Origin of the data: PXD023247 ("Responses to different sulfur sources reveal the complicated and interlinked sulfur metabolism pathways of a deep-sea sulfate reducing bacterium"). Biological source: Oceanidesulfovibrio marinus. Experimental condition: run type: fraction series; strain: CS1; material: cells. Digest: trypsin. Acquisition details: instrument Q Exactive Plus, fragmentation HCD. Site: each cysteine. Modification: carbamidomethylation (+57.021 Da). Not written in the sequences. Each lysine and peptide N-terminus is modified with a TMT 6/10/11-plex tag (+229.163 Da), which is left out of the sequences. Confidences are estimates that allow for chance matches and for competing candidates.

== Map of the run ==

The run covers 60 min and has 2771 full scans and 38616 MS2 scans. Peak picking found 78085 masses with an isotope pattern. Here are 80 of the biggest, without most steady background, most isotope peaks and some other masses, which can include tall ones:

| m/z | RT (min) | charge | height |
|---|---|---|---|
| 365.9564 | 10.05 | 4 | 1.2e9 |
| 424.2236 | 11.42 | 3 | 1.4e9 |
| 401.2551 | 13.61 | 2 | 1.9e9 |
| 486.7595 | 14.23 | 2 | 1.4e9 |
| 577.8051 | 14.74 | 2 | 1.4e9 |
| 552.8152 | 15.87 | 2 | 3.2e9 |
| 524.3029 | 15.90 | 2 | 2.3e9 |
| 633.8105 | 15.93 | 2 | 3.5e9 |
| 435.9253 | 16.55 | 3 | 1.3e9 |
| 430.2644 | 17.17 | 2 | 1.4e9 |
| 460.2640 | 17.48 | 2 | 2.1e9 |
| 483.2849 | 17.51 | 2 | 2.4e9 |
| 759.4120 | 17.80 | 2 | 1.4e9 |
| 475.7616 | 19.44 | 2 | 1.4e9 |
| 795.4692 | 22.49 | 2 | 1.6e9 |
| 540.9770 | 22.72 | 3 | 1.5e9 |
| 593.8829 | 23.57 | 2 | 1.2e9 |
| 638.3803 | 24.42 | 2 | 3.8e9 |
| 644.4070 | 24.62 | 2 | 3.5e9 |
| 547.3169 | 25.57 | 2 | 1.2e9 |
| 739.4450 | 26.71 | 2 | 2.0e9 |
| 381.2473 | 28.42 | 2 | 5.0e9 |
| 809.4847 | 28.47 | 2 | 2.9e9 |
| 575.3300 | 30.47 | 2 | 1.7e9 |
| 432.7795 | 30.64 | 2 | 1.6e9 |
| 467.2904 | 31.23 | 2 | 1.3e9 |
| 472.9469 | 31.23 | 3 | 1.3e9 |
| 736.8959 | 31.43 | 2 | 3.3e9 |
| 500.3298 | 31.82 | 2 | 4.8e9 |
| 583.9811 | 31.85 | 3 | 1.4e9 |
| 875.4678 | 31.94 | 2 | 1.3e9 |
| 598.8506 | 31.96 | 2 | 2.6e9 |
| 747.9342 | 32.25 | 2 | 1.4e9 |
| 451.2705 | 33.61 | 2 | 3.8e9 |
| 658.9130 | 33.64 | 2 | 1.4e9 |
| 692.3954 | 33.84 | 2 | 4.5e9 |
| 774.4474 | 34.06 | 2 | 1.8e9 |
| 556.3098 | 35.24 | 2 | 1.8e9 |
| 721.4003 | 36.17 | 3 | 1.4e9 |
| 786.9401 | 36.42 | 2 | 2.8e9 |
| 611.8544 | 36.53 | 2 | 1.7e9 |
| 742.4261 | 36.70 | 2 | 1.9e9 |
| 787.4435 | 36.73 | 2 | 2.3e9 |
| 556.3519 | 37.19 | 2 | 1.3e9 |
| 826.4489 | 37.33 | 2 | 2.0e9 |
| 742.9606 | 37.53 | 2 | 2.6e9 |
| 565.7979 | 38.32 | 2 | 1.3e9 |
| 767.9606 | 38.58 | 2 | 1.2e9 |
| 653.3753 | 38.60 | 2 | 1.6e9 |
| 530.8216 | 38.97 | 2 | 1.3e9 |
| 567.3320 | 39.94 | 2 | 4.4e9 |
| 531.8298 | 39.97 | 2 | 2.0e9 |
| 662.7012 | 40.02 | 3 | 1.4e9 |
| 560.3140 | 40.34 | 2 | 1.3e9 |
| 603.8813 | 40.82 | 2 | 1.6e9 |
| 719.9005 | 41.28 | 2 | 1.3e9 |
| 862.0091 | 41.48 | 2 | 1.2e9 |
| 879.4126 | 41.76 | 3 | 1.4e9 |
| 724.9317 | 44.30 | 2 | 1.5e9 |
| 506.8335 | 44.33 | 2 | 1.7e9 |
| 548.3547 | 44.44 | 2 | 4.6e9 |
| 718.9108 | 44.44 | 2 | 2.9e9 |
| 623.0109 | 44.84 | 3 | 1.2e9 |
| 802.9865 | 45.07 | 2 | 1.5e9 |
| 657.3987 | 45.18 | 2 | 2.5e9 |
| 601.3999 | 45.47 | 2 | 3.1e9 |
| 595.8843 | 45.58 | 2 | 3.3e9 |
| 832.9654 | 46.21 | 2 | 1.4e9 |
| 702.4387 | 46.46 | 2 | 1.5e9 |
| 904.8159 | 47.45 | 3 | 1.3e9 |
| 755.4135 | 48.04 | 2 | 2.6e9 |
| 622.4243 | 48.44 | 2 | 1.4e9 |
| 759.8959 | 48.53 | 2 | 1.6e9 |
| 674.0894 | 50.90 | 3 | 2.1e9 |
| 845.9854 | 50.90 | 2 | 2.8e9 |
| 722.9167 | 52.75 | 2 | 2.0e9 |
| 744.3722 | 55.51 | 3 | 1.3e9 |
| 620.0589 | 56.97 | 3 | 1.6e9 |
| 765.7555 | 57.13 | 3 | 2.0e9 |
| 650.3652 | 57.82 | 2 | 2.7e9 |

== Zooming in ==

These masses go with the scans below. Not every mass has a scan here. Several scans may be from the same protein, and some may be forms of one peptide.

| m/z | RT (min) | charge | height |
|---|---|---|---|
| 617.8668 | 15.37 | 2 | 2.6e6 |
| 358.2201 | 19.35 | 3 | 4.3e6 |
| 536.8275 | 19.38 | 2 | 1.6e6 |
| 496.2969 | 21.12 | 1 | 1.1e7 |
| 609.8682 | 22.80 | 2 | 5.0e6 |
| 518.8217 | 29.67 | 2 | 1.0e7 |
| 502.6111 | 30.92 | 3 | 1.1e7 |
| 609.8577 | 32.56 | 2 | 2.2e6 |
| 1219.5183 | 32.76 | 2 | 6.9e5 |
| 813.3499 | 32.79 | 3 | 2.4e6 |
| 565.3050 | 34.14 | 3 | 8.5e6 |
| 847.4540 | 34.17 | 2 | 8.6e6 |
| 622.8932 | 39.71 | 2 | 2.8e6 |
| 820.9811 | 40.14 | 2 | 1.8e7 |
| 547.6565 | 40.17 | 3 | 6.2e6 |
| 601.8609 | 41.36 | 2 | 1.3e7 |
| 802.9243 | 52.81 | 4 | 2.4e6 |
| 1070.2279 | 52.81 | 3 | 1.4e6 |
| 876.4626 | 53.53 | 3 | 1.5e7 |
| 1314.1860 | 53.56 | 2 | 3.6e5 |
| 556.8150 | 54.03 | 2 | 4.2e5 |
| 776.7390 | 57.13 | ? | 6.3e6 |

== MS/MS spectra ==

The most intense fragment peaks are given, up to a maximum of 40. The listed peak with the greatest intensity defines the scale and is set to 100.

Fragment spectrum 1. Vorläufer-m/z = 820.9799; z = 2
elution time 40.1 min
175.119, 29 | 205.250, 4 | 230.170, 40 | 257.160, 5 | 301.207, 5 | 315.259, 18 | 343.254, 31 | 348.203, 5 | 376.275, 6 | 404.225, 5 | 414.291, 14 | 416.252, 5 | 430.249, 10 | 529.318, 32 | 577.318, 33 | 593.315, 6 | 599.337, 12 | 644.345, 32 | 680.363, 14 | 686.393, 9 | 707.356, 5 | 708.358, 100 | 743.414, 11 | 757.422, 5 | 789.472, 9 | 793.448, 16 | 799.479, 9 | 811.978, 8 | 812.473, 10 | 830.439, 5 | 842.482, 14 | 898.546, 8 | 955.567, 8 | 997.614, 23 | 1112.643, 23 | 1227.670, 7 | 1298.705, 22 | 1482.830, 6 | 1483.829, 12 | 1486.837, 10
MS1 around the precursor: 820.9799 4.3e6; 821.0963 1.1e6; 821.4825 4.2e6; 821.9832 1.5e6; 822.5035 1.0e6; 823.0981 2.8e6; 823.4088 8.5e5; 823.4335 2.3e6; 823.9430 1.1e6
Peak labels: 175.119 is y1; 230.170 is tag ion; 257.160 is y2-17; 315.259 is a1; 343.254 is b1; 414.291 is b2; 529.318 is b3; 644.345 is b4; 686.393 is y7; 743.414 is b5; 799.479 is y8; 811.978 is p-18^2; 812.473 is p-17^2; 842.482 is b6; 898.546 is y9; 955.567 is b7; 997.614 is y10; 1112.643 is y11; 1227.670 is y12; 1298.705 is y13
Leading candidate: IADDVVLGQGAVVR (0.99)
Protein: N-acetyltransferase (E8L03_01800, A0ABX6ND67)

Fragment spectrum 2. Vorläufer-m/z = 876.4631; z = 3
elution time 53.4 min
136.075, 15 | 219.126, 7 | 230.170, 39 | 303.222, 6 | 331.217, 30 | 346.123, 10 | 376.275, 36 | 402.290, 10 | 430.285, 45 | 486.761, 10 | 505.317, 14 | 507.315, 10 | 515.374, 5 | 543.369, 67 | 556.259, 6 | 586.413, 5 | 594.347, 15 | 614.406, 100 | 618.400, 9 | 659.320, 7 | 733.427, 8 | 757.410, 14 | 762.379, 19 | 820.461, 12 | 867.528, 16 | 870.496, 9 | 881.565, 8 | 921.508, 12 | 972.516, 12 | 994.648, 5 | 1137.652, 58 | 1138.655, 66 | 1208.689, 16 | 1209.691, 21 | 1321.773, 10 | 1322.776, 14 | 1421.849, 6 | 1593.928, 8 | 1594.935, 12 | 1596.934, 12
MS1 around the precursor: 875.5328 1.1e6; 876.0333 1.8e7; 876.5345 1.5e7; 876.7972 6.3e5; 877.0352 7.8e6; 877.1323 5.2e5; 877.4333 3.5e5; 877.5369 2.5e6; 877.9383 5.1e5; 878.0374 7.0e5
Peak labels: 136.075 is imm(Y); 230.170 is tag ion; 376.275 is y1; 505.317 is y2; 618.400 is y3; 733.427 is y4; 762.379 is b4; 820.461 is y5; 921.508 is y6; 972.516 is b6
Leading candidate: FCPQPISEEYLLTSDLEK (0.90)
Protein: GDP-L-fucose synthase (fcl, A0ABX6NF16)
Further peaks fit a co-eluting peptide: TVLAPGLLYSMK, 2+, precursor 876.03. Ions: 430.285 is b2; 507.315 is y2; 543.369 is b3; 594.347 is y3; 614.406 is b4; 757.410 is y4; 870.496 is y5; 881.565 is b7; 994.648 is b8; 1137.652 is y8; 1208.689 is y9; 1321.773 is y10

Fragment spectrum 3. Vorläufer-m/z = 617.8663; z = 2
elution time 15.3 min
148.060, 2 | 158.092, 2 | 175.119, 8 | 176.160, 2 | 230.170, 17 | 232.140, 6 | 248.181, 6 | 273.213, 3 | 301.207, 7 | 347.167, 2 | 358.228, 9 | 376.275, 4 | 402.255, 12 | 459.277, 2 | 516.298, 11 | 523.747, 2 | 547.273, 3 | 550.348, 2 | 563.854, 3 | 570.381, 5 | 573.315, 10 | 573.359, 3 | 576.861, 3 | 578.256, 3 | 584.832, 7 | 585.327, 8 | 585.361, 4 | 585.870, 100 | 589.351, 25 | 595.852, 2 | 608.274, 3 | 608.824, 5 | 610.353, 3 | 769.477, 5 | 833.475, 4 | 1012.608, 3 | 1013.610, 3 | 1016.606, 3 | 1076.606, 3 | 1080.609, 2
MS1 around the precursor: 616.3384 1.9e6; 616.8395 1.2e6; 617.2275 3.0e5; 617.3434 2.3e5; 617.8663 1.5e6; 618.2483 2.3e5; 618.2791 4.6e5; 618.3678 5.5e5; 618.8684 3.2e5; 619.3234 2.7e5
Peak labels: 230.170 is tag ion; 273.213 is a1; 301.207 is b1; 376.275 is y1; 402.255 is b2; 573.359 is y3-64; 585.870 is p-64^2; 769.477 is y5-64; 833.475 is y5
Leading candidate: ATPVM[Oxidation]NK (0.90)
Protein: Uncharacterized protein (DQK91_07750, A0A6P1ZH29)

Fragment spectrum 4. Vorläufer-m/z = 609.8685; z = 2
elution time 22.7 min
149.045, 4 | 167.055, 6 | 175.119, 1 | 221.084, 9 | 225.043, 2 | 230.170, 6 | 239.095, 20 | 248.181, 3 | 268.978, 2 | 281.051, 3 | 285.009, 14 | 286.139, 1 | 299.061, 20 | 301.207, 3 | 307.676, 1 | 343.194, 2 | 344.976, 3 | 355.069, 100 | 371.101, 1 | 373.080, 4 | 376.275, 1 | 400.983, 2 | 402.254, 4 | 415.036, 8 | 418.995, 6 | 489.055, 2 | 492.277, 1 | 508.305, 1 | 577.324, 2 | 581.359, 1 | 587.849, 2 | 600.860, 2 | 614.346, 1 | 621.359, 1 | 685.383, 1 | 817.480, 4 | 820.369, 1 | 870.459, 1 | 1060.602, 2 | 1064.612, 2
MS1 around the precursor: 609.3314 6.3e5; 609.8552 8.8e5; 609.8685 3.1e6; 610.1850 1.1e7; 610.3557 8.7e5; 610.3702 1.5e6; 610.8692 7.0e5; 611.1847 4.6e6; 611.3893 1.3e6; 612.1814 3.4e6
Relative to scan 3, the neutral mass is about 16.00 Da lighter. Shared peaks include scan 3's b1, b2 and y1. Moved by the same mass: scan 3's y5 to 817.480.
Peak labels: 230.170 is tag ion; 301.207 is b1; 376.275 is y1; 402.254 is b2; 600.860 is p-18^2; 621.359 is y3; 817.480 is y5
Leading candidate: ATPVMNK (0.90)
Protein: Uncharacterized protein (DQK91_07750, A0A6P1ZH29)

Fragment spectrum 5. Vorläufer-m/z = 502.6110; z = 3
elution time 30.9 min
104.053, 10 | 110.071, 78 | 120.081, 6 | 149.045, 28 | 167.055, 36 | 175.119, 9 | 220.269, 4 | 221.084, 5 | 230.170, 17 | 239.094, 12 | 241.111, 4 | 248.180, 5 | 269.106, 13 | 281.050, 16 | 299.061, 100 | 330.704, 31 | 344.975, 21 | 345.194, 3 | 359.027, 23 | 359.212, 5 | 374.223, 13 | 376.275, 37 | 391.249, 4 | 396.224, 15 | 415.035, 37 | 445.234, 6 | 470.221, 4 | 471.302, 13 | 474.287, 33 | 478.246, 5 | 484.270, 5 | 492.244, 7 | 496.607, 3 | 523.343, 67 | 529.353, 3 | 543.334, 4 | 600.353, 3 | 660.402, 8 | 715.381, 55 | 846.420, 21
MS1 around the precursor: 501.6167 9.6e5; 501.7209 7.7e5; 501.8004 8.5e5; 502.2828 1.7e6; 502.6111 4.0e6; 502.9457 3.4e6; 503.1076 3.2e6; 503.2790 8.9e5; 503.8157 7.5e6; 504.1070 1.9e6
Peak labels: 104.053 is imm(M); 110.071 is imm(H); 120.081 is imm(F); 230.170 is tag ion; 241.111 is int(MH-28); 269.106 is int(MH); 330.704 is y3^2; 359.212 is b1; 376.275 is y1; 396.224 is y4^2; 492.244 is b7^2; 496.607 is p-18^3; 523.343 is y2; 543.334 is b3; 600.353 is b4; 660.402 is y3; 715.381 is b5; 846.420 is b6
Leading candidate: ELAGDMHFK (0.99)
Protein: Bifunctional cobalt-precorrin-7 (C(5))-methyltransferase/cobalt-precorrin-6B (C(15))-methyltransferase (cbiE, A0A6P1ZIG4)

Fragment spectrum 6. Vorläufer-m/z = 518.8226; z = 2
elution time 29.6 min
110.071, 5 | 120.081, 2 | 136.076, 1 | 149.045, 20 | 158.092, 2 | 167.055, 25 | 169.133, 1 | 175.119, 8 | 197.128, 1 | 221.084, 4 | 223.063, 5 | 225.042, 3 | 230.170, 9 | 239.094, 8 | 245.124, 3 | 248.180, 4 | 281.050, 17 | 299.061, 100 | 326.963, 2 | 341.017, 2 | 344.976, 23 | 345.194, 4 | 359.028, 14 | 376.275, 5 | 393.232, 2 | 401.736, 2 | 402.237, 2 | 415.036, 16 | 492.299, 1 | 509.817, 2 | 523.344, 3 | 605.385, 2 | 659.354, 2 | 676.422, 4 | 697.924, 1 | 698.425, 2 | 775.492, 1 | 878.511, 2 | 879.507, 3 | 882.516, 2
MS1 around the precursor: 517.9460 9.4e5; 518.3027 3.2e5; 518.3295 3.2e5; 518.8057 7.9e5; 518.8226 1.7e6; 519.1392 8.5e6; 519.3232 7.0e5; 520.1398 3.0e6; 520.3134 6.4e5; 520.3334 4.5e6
Peak labels: 136.076 is imm(Y); 158.092 is y1-17; 175.119 is y1; 230.170 is tag ion; 245.124 is y2-17; 393.232 is b1; 492.299 is b2; 509.817 is p-18^2; 605.385 is b3; 676.422 is b4; 775.492 is b5
Leading candidate: YVLAVSR (0.90)
Protein: Glycosyltransferase family 4 protein (E8L03_20225, A0ABX6NLK0)

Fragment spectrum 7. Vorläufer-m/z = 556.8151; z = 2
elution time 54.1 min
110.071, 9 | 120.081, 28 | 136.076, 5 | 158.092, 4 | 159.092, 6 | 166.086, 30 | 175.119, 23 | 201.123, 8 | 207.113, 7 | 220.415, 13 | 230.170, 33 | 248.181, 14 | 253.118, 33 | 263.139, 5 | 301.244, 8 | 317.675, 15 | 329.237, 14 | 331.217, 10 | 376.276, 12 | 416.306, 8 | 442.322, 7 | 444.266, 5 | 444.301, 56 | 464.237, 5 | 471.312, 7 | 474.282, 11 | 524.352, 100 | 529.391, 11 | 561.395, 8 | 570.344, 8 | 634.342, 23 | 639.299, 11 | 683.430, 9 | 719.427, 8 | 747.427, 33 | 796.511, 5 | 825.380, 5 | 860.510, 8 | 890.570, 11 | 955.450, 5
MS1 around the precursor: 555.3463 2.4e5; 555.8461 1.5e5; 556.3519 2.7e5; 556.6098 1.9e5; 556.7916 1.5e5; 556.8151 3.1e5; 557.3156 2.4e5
Peak labels: 120.081 is imm(F); 166.086 is y1; 230.170 is tag ion; 253.118 is y2; 464.237 is b2; 570.344 is b4-64; 634.342 is b4; 683.430 is b5-64; 719.427 is a5; 747.427 is b5; 796.511 is b6-64; 860.510 is b6
Leading candidate: SM[Oxidation]LGIISF (0.99)
Protein: Uncharacterized protein (DQK91_07750, A0A6P1ZH29)

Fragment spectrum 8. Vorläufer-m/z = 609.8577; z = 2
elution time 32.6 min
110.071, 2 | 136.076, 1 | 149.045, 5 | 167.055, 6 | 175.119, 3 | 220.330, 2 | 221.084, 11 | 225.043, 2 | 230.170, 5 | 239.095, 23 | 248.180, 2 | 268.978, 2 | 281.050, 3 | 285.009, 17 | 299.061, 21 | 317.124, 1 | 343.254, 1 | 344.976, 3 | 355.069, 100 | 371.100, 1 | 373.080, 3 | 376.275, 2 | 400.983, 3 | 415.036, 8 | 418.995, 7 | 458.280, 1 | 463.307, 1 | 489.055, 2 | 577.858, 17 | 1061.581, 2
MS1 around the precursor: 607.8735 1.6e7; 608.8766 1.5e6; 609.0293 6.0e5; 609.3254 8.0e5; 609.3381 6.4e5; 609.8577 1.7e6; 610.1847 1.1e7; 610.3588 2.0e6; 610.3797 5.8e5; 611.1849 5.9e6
Peak labels: 175.119 is y1; 230.170 is tag ion; 343.254 is b1; 577.858 is p-64^2
Leading candidate: LNM[Oxidation]VLVER (0.90)
Protein: Bifunctional cobalt-precorrin-7 (C(5))-methyltransferase/cobalt-precorrin-6B (C(15))-methyltransferase (cbiE, A0A6P1ZIG4)

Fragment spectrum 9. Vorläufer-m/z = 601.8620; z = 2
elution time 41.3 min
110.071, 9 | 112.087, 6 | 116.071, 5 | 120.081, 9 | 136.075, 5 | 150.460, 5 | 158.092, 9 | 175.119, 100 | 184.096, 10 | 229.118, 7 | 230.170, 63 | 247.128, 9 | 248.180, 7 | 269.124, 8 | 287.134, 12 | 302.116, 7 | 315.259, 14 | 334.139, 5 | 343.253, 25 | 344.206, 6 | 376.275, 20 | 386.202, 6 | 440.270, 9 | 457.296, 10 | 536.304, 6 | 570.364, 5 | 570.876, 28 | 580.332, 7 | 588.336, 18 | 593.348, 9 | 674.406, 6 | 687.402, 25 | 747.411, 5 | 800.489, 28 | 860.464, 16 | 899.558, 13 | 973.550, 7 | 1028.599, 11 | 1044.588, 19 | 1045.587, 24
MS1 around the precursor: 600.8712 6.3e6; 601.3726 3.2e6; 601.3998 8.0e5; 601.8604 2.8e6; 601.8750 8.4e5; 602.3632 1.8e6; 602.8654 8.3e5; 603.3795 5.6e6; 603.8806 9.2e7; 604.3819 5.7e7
Peak labels: 112.087 is imm(R-17); 158.092 is y1-17; 175.119 is y1; 229.118 is int(VE); 230.170 is tag ion; 287.134 is y2-17; 315.259 is a1; 343.253 is b1; 386.202 is y3-17; 440.270 is b2-17; 457.296 is b2; 588.336 is b3; 593.348 is p-17^2; 687.402 is b4; 800.489 is b5; 860.464 is y7; 899.558 is b6; 1028.599 is b7
Leading candidate: LNMVLVER (0.99)
Protein: Bifunctional cobalt-precorrin-7 (C(5))-methyltransferase/cobalt-precorrin-6B (C(15))-methyltransferase (cbiE, A0A6P1ZIG4)

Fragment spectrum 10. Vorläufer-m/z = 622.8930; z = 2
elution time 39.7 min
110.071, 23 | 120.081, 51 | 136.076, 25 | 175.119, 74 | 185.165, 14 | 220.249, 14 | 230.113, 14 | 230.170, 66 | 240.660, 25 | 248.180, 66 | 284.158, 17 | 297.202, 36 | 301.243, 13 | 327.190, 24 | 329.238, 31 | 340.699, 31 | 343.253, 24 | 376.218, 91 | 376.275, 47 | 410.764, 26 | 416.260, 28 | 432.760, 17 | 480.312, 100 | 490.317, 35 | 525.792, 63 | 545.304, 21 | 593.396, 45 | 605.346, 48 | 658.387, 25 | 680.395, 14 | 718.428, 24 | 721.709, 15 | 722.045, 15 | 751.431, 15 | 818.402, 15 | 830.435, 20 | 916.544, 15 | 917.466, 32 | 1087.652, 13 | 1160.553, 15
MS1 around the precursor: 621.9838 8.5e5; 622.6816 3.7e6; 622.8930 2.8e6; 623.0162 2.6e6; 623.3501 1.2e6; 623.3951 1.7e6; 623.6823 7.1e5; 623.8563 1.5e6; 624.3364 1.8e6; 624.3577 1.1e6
Peak labels: 175.119 is y1; 230.170 is tag ion; 301.243 is a1; 329.238 is b1; 916.544 is y8
Leading candidate: VIVISESIR (0.90)
Protein: Glycosyltransferase family 4 protein (E8L03_20225, A0ABX6NLK0)
Further peaks fit a co-eluting peptide: IHLLNESGDLEGALR, 3+, precursor 622.68. Ions: 416.260 is y4; 480.312 is b2; 545.304 is y5; 593.396 is b3; 658.387 is y6; 830.435 is y8; 917.466 is y9; 1160.553 is y11

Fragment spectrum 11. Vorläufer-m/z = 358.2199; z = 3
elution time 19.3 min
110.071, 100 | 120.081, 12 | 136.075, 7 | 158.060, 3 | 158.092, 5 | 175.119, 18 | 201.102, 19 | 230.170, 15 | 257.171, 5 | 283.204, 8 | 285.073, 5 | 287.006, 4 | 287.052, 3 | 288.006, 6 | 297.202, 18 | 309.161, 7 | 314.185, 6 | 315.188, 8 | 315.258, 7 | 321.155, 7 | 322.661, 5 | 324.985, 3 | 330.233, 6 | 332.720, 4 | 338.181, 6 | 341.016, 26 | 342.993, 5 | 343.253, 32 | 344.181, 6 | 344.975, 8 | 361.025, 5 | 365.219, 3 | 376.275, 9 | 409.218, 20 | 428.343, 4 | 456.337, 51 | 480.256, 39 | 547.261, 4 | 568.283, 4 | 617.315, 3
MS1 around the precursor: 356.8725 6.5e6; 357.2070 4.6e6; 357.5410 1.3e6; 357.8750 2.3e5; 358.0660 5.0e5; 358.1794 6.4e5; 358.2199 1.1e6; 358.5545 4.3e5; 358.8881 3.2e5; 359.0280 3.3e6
Peak labels: 110.071 is imm(H); 136.075 is imm(Y); 158.092 is y1-17; 175.119 is y1; 230.170 is tag ion; 297.202 is b3^2; 309.161 is y5^2; 315.258 is a1; 321.155 is y2-17; 332.720 is b4^2; 338.181 is y2; 343.253 is b1; 409.218 is y3; 428.343 is a2; 456.337 is b2; 480.256 is y4; 617.315 is y5
Leading candidate: ILHAAYR (0.99)
Protein: GDP-L-fucose synthase (fcl, A0ABX6NF16)

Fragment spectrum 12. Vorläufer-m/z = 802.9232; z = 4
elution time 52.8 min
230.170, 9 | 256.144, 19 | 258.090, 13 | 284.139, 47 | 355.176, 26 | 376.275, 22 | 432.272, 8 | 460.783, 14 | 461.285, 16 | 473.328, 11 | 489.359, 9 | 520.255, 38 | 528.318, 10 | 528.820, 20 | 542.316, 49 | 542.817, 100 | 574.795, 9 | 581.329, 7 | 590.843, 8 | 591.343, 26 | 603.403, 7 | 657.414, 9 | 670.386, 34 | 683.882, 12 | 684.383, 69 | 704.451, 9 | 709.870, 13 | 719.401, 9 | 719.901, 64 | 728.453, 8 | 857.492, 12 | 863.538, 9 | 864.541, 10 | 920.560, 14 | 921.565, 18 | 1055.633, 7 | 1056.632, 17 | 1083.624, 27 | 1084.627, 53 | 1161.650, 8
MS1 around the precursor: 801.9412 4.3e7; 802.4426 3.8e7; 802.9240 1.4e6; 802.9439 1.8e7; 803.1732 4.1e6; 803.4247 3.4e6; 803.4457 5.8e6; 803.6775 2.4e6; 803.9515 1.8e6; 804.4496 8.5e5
Peak labels: 230.170 is tag ion; 376.275 is y1; 489.359 is y2; 581.329 is y8^2; 603.403 is y3; 657.414 is b4; 704.451 is y4; 709.870 is y10^2; 728.453 is b5; 857.492 is b6; 1161.650 is y8
Leading candidate: NLSIAESM[Oxidation]GLDTVITPCPSCLTNLK (0.90)
Protein: Heterodisulfide reductase subunit B (E8L03_07130, A0ABX6NER2)

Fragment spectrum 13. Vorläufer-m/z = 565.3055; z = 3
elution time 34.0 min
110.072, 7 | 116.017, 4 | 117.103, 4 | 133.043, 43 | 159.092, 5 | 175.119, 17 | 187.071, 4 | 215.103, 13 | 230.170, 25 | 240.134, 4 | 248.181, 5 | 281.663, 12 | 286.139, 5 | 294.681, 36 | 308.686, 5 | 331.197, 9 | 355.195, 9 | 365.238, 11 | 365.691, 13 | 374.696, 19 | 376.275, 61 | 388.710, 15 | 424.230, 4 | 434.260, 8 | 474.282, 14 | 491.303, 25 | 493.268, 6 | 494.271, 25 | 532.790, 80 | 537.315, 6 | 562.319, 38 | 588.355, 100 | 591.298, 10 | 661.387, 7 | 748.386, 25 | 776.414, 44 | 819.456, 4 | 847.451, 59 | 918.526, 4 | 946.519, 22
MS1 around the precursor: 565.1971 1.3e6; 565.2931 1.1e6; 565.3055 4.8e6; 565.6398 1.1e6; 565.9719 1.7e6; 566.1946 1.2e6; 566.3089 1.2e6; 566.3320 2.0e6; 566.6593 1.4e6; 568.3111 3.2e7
Peak labels: 133.043 is imm(C(cam)); 187.071 is int(DA); 215.103 is int(VD); 230.170 is tag ion; 286.139 is int(VDA); 294.681 is y3^2; 365.691 is y4-18^2; 374.696 is y4^2; 376.275 is y1; 424.230 is y5^2; 434.260 is b2; 491.303 is y2; 562.319 is b3; 588.355 is y3; 661.387 is b4; 748.386 is y4; 776.414 is b5; 819.456 is a6; 847.451 is b6; 918.526 is a7; 946.519 is b7
Leading candidate: GFQVDAVCPDK (0.99)
Protein: DJ-1/PfpI family protein (E8L03_12615, A0ABX6NGM7)

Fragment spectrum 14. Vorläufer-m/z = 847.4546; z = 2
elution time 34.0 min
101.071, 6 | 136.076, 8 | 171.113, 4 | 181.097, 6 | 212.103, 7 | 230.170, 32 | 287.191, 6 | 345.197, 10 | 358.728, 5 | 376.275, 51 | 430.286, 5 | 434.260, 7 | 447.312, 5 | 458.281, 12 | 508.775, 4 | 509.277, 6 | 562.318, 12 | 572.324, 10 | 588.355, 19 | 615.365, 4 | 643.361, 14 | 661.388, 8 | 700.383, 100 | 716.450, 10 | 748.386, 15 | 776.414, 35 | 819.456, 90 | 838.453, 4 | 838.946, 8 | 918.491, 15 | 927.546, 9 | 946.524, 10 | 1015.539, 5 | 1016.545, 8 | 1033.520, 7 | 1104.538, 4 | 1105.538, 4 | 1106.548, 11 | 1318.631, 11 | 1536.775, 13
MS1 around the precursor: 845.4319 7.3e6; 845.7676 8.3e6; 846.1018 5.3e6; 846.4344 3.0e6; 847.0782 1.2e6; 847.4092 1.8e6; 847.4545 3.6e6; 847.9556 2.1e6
Same neutral mass as scan 13, in a different charge state and at about the same time. Recurring here: that scan's b2, b3, b4, b5, b7, y1, y3 and y4.
Peak labels: 101.071 is imm(Q); 230.170 is tag ion; 287.191 is b1; 376.275 is y1; 434.260 is b2; 562.318 is b3; 588.355 is y3; 661.388 is b4; 748.386 is y4; 776.414 is b5; 838.453 is p-18^2; 838.946 is p-17^2; 918.491 is y6; 946.524 is b7; 1033.520 is y7; 1106.548 is b8; 1318.631 is b10
Leading candidate: GFQVDAVCPDK (0.99)
Protein: DJ-1/PfpI family protein (E8L03_12615, A0ABX6NGM7)

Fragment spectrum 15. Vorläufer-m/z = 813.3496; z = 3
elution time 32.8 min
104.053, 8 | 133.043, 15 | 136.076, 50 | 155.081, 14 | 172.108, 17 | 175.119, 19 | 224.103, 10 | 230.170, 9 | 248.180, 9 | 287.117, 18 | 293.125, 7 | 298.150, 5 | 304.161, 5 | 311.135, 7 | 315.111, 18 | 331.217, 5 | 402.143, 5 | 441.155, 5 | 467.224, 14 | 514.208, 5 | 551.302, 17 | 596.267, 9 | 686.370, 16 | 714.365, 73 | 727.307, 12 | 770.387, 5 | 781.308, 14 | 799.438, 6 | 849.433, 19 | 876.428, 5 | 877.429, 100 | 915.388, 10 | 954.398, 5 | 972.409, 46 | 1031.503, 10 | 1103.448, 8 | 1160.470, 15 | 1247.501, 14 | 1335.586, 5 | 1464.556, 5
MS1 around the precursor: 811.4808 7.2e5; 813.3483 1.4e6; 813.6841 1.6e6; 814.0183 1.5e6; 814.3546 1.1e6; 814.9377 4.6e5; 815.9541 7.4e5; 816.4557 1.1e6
Peak labels: 104.053 is imm(M); 133.043 is imm(C(cam)); 136.076 is imm(Y); 155.081 is int(PG); 175.119 is y1; 230.170 is tag ion; 304.161 is y2; 315.111 is int(PGC); 331.217 is b1; 402.143 is int(PGCS); 467.224 is y3; 551.302 is b3; 596.267 is y4; 686.370 is a4; 714.365 is b4; 727.307 is y5; 781.308 is y14^2; 849.433 is a5; 877.429 is b5; 915.388 is y7; 954.398 is y8-18; 972.409 is y8; 1031.503 is b7; 1103.448 is y9; 1160.470 is y10; 1247.501 is y11; 1335.586 is b10; 1464.556 is y13
Leading candidate: TYGYYPGCSGMGTSMEYER (0.99)
Protein: Heterodisulfide reductase subunit B (E8L03_07130, A0ABX6NER2)

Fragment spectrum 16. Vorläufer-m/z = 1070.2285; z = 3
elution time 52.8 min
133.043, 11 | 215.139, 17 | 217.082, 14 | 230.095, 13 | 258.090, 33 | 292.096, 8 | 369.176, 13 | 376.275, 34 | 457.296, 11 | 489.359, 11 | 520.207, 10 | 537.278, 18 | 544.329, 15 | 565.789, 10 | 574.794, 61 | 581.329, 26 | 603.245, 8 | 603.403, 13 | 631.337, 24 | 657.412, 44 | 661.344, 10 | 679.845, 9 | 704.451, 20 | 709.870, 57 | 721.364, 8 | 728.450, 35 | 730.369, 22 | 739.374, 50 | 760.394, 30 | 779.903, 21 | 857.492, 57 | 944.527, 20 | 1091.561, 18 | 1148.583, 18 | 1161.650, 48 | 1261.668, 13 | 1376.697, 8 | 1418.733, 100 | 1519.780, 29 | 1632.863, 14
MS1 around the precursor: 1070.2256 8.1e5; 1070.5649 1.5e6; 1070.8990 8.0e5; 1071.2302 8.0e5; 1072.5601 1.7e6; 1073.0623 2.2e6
The same neutral mass as scan 12, at another charge and at about the same time. Shared peaks include that scan's b6, y1, y2, y3, y4, y8, y8^2 and y10^2.
Peak labels: 133.043 is imm(C(cam)); 215.139 is int(IT); 217.082 is int(ES); 230.095 is int(PC-28); 258.090 is int(PC); 292.096 is int(SM[Oxidation]G); 376.275 is y1; 457.296 is b2; 489.359 is y2; 544.329 is b3; 581.329 is y8^2; 603.403 is y3; 657.412 is b4; 661.344 is y9^2; 704.451 is y4; 709.870 is y10^2; 728.450 is b5; 760.394 is y11^2; 857.492 is b6; 944.527 is b7; 1091.561 is b8; 1148.583 is b9; 1161.650 is y8; 1261.668 is b10; 1376.697 is b11; 1418.733 is y10; 1519.780 is y11; 1632.863 is y12
Leading candidate: NLSIAESM[Oxidation]GLDTVITPCPSCLTNLK (0.99)
Protein: Heterodisulfide reductase subunit B (E8L03_07130, A0ABX6NER2)

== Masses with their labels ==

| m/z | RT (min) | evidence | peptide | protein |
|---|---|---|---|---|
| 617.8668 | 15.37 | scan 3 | ATPVM[Oxidation]NK | Uncharacterized protein (A0A6P1ZH29) |
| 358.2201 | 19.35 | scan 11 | ILHAAYR | fcl |
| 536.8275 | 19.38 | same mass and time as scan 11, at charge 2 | ILHAAYR | fcl |
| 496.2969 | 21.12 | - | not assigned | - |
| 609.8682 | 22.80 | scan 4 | ATPVMNK | Uncharacterized protein (A0A6P1ZH29) |
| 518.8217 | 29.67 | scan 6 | YVLAVSR | Glycosyltransferase family 4 protein (A0ABX6NLK0) |
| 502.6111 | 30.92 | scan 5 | ELAGDMHFK | cbiE |
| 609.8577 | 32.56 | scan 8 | LNM[Oxidation]VLVER | cbiE |
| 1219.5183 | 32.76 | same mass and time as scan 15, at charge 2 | TYGYYPGCSGMGTSMEYER | Heterodisulfide reductase subunit B (A0ABX6NER2) |
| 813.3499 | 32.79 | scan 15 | TYGYYPGCSGMGTSMEYER | Heterodisulfide reductase subunit B (A0ABX6NER2) |
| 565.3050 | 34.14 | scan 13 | GFQVDAVCPDK | DJ-1/PfpI family protein (A0ABX6NGM7) |
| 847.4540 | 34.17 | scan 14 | GFQVDAVCPDK | DJ-1/PfpI family protein (A0ABX6NGM7) |
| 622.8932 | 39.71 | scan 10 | VIVISESIR | Glycosyltransferase family 4 protein (A0ABX6NLK0) |
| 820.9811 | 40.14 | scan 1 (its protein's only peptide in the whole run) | IADDVVLGQGAVVR | N-acetyltransferase (A0ABX6ND67) (rests on one peptide) |
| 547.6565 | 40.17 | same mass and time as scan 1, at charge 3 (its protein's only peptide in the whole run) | IADDVVLGQGAVVR | N-acetyltransferase (A0ABX6ND67) (rests on one peptide) |
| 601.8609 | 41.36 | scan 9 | LNMVLVER | cbiE |
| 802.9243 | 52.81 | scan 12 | NLSIAESM[Oxidation]GLDTVITPCPSCLTNLK | Heterodisulfide reductase subunit B (A0ABX6NER2) |
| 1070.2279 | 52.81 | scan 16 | NLSIAESM[Oxidation]GLDTVITPCPSCLTNLK | Heterodisulfide reductase subunit B (A0ABX6NER2) |
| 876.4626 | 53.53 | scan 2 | FCPQPISEEYLLTSDLEK | fcl |
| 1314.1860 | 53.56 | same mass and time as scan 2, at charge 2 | FCPQPISEEYLLTSDLEK | fcl |
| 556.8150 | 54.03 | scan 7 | SM[Oxidation]LGIISF | Uncharacterized protein (A0A6P1ZH29) |
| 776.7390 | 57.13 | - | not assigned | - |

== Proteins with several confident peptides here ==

- Scans 2 and 11: 2 peptides of GDP-L-fucose synthase (fcl, A0ABX6NF16). These scans cover residues 91-97 and 115-132 of its 350 residues.
- Scans 3, 4 and 7: 2 peptides of Uncharacterized protein (DQK91_07750, A0A6P1ZH29). These scans cover residues 361-367 and 503-510 of its 541 residues.
- Scans 5, 8 and 9: 2 peptides of Bifunctional cobalt-precorrin-7 (C(5))-methyltransferase/cobalt-precorrin-6B (C(15))-methyltransferase (cbiE, A0A6P1ZIG4). These scans cover residues 243-250 and 425-433 of its 447 residues.
- Scans 6 and 10: 2 peptides of Glycosyltransferase family 4 protein (E8L03_20225, A0ABX6NLK0). These scans cover residues 146-154 and 195-201 of its 365 residues.
- Scans 12, 15 and 16: 2 peptides of Heterodisulfide reductase subunit B (E8L03_07130, A0ABX6NER2). These scans cover residues 6-24 and 66-90 of its 298 residues.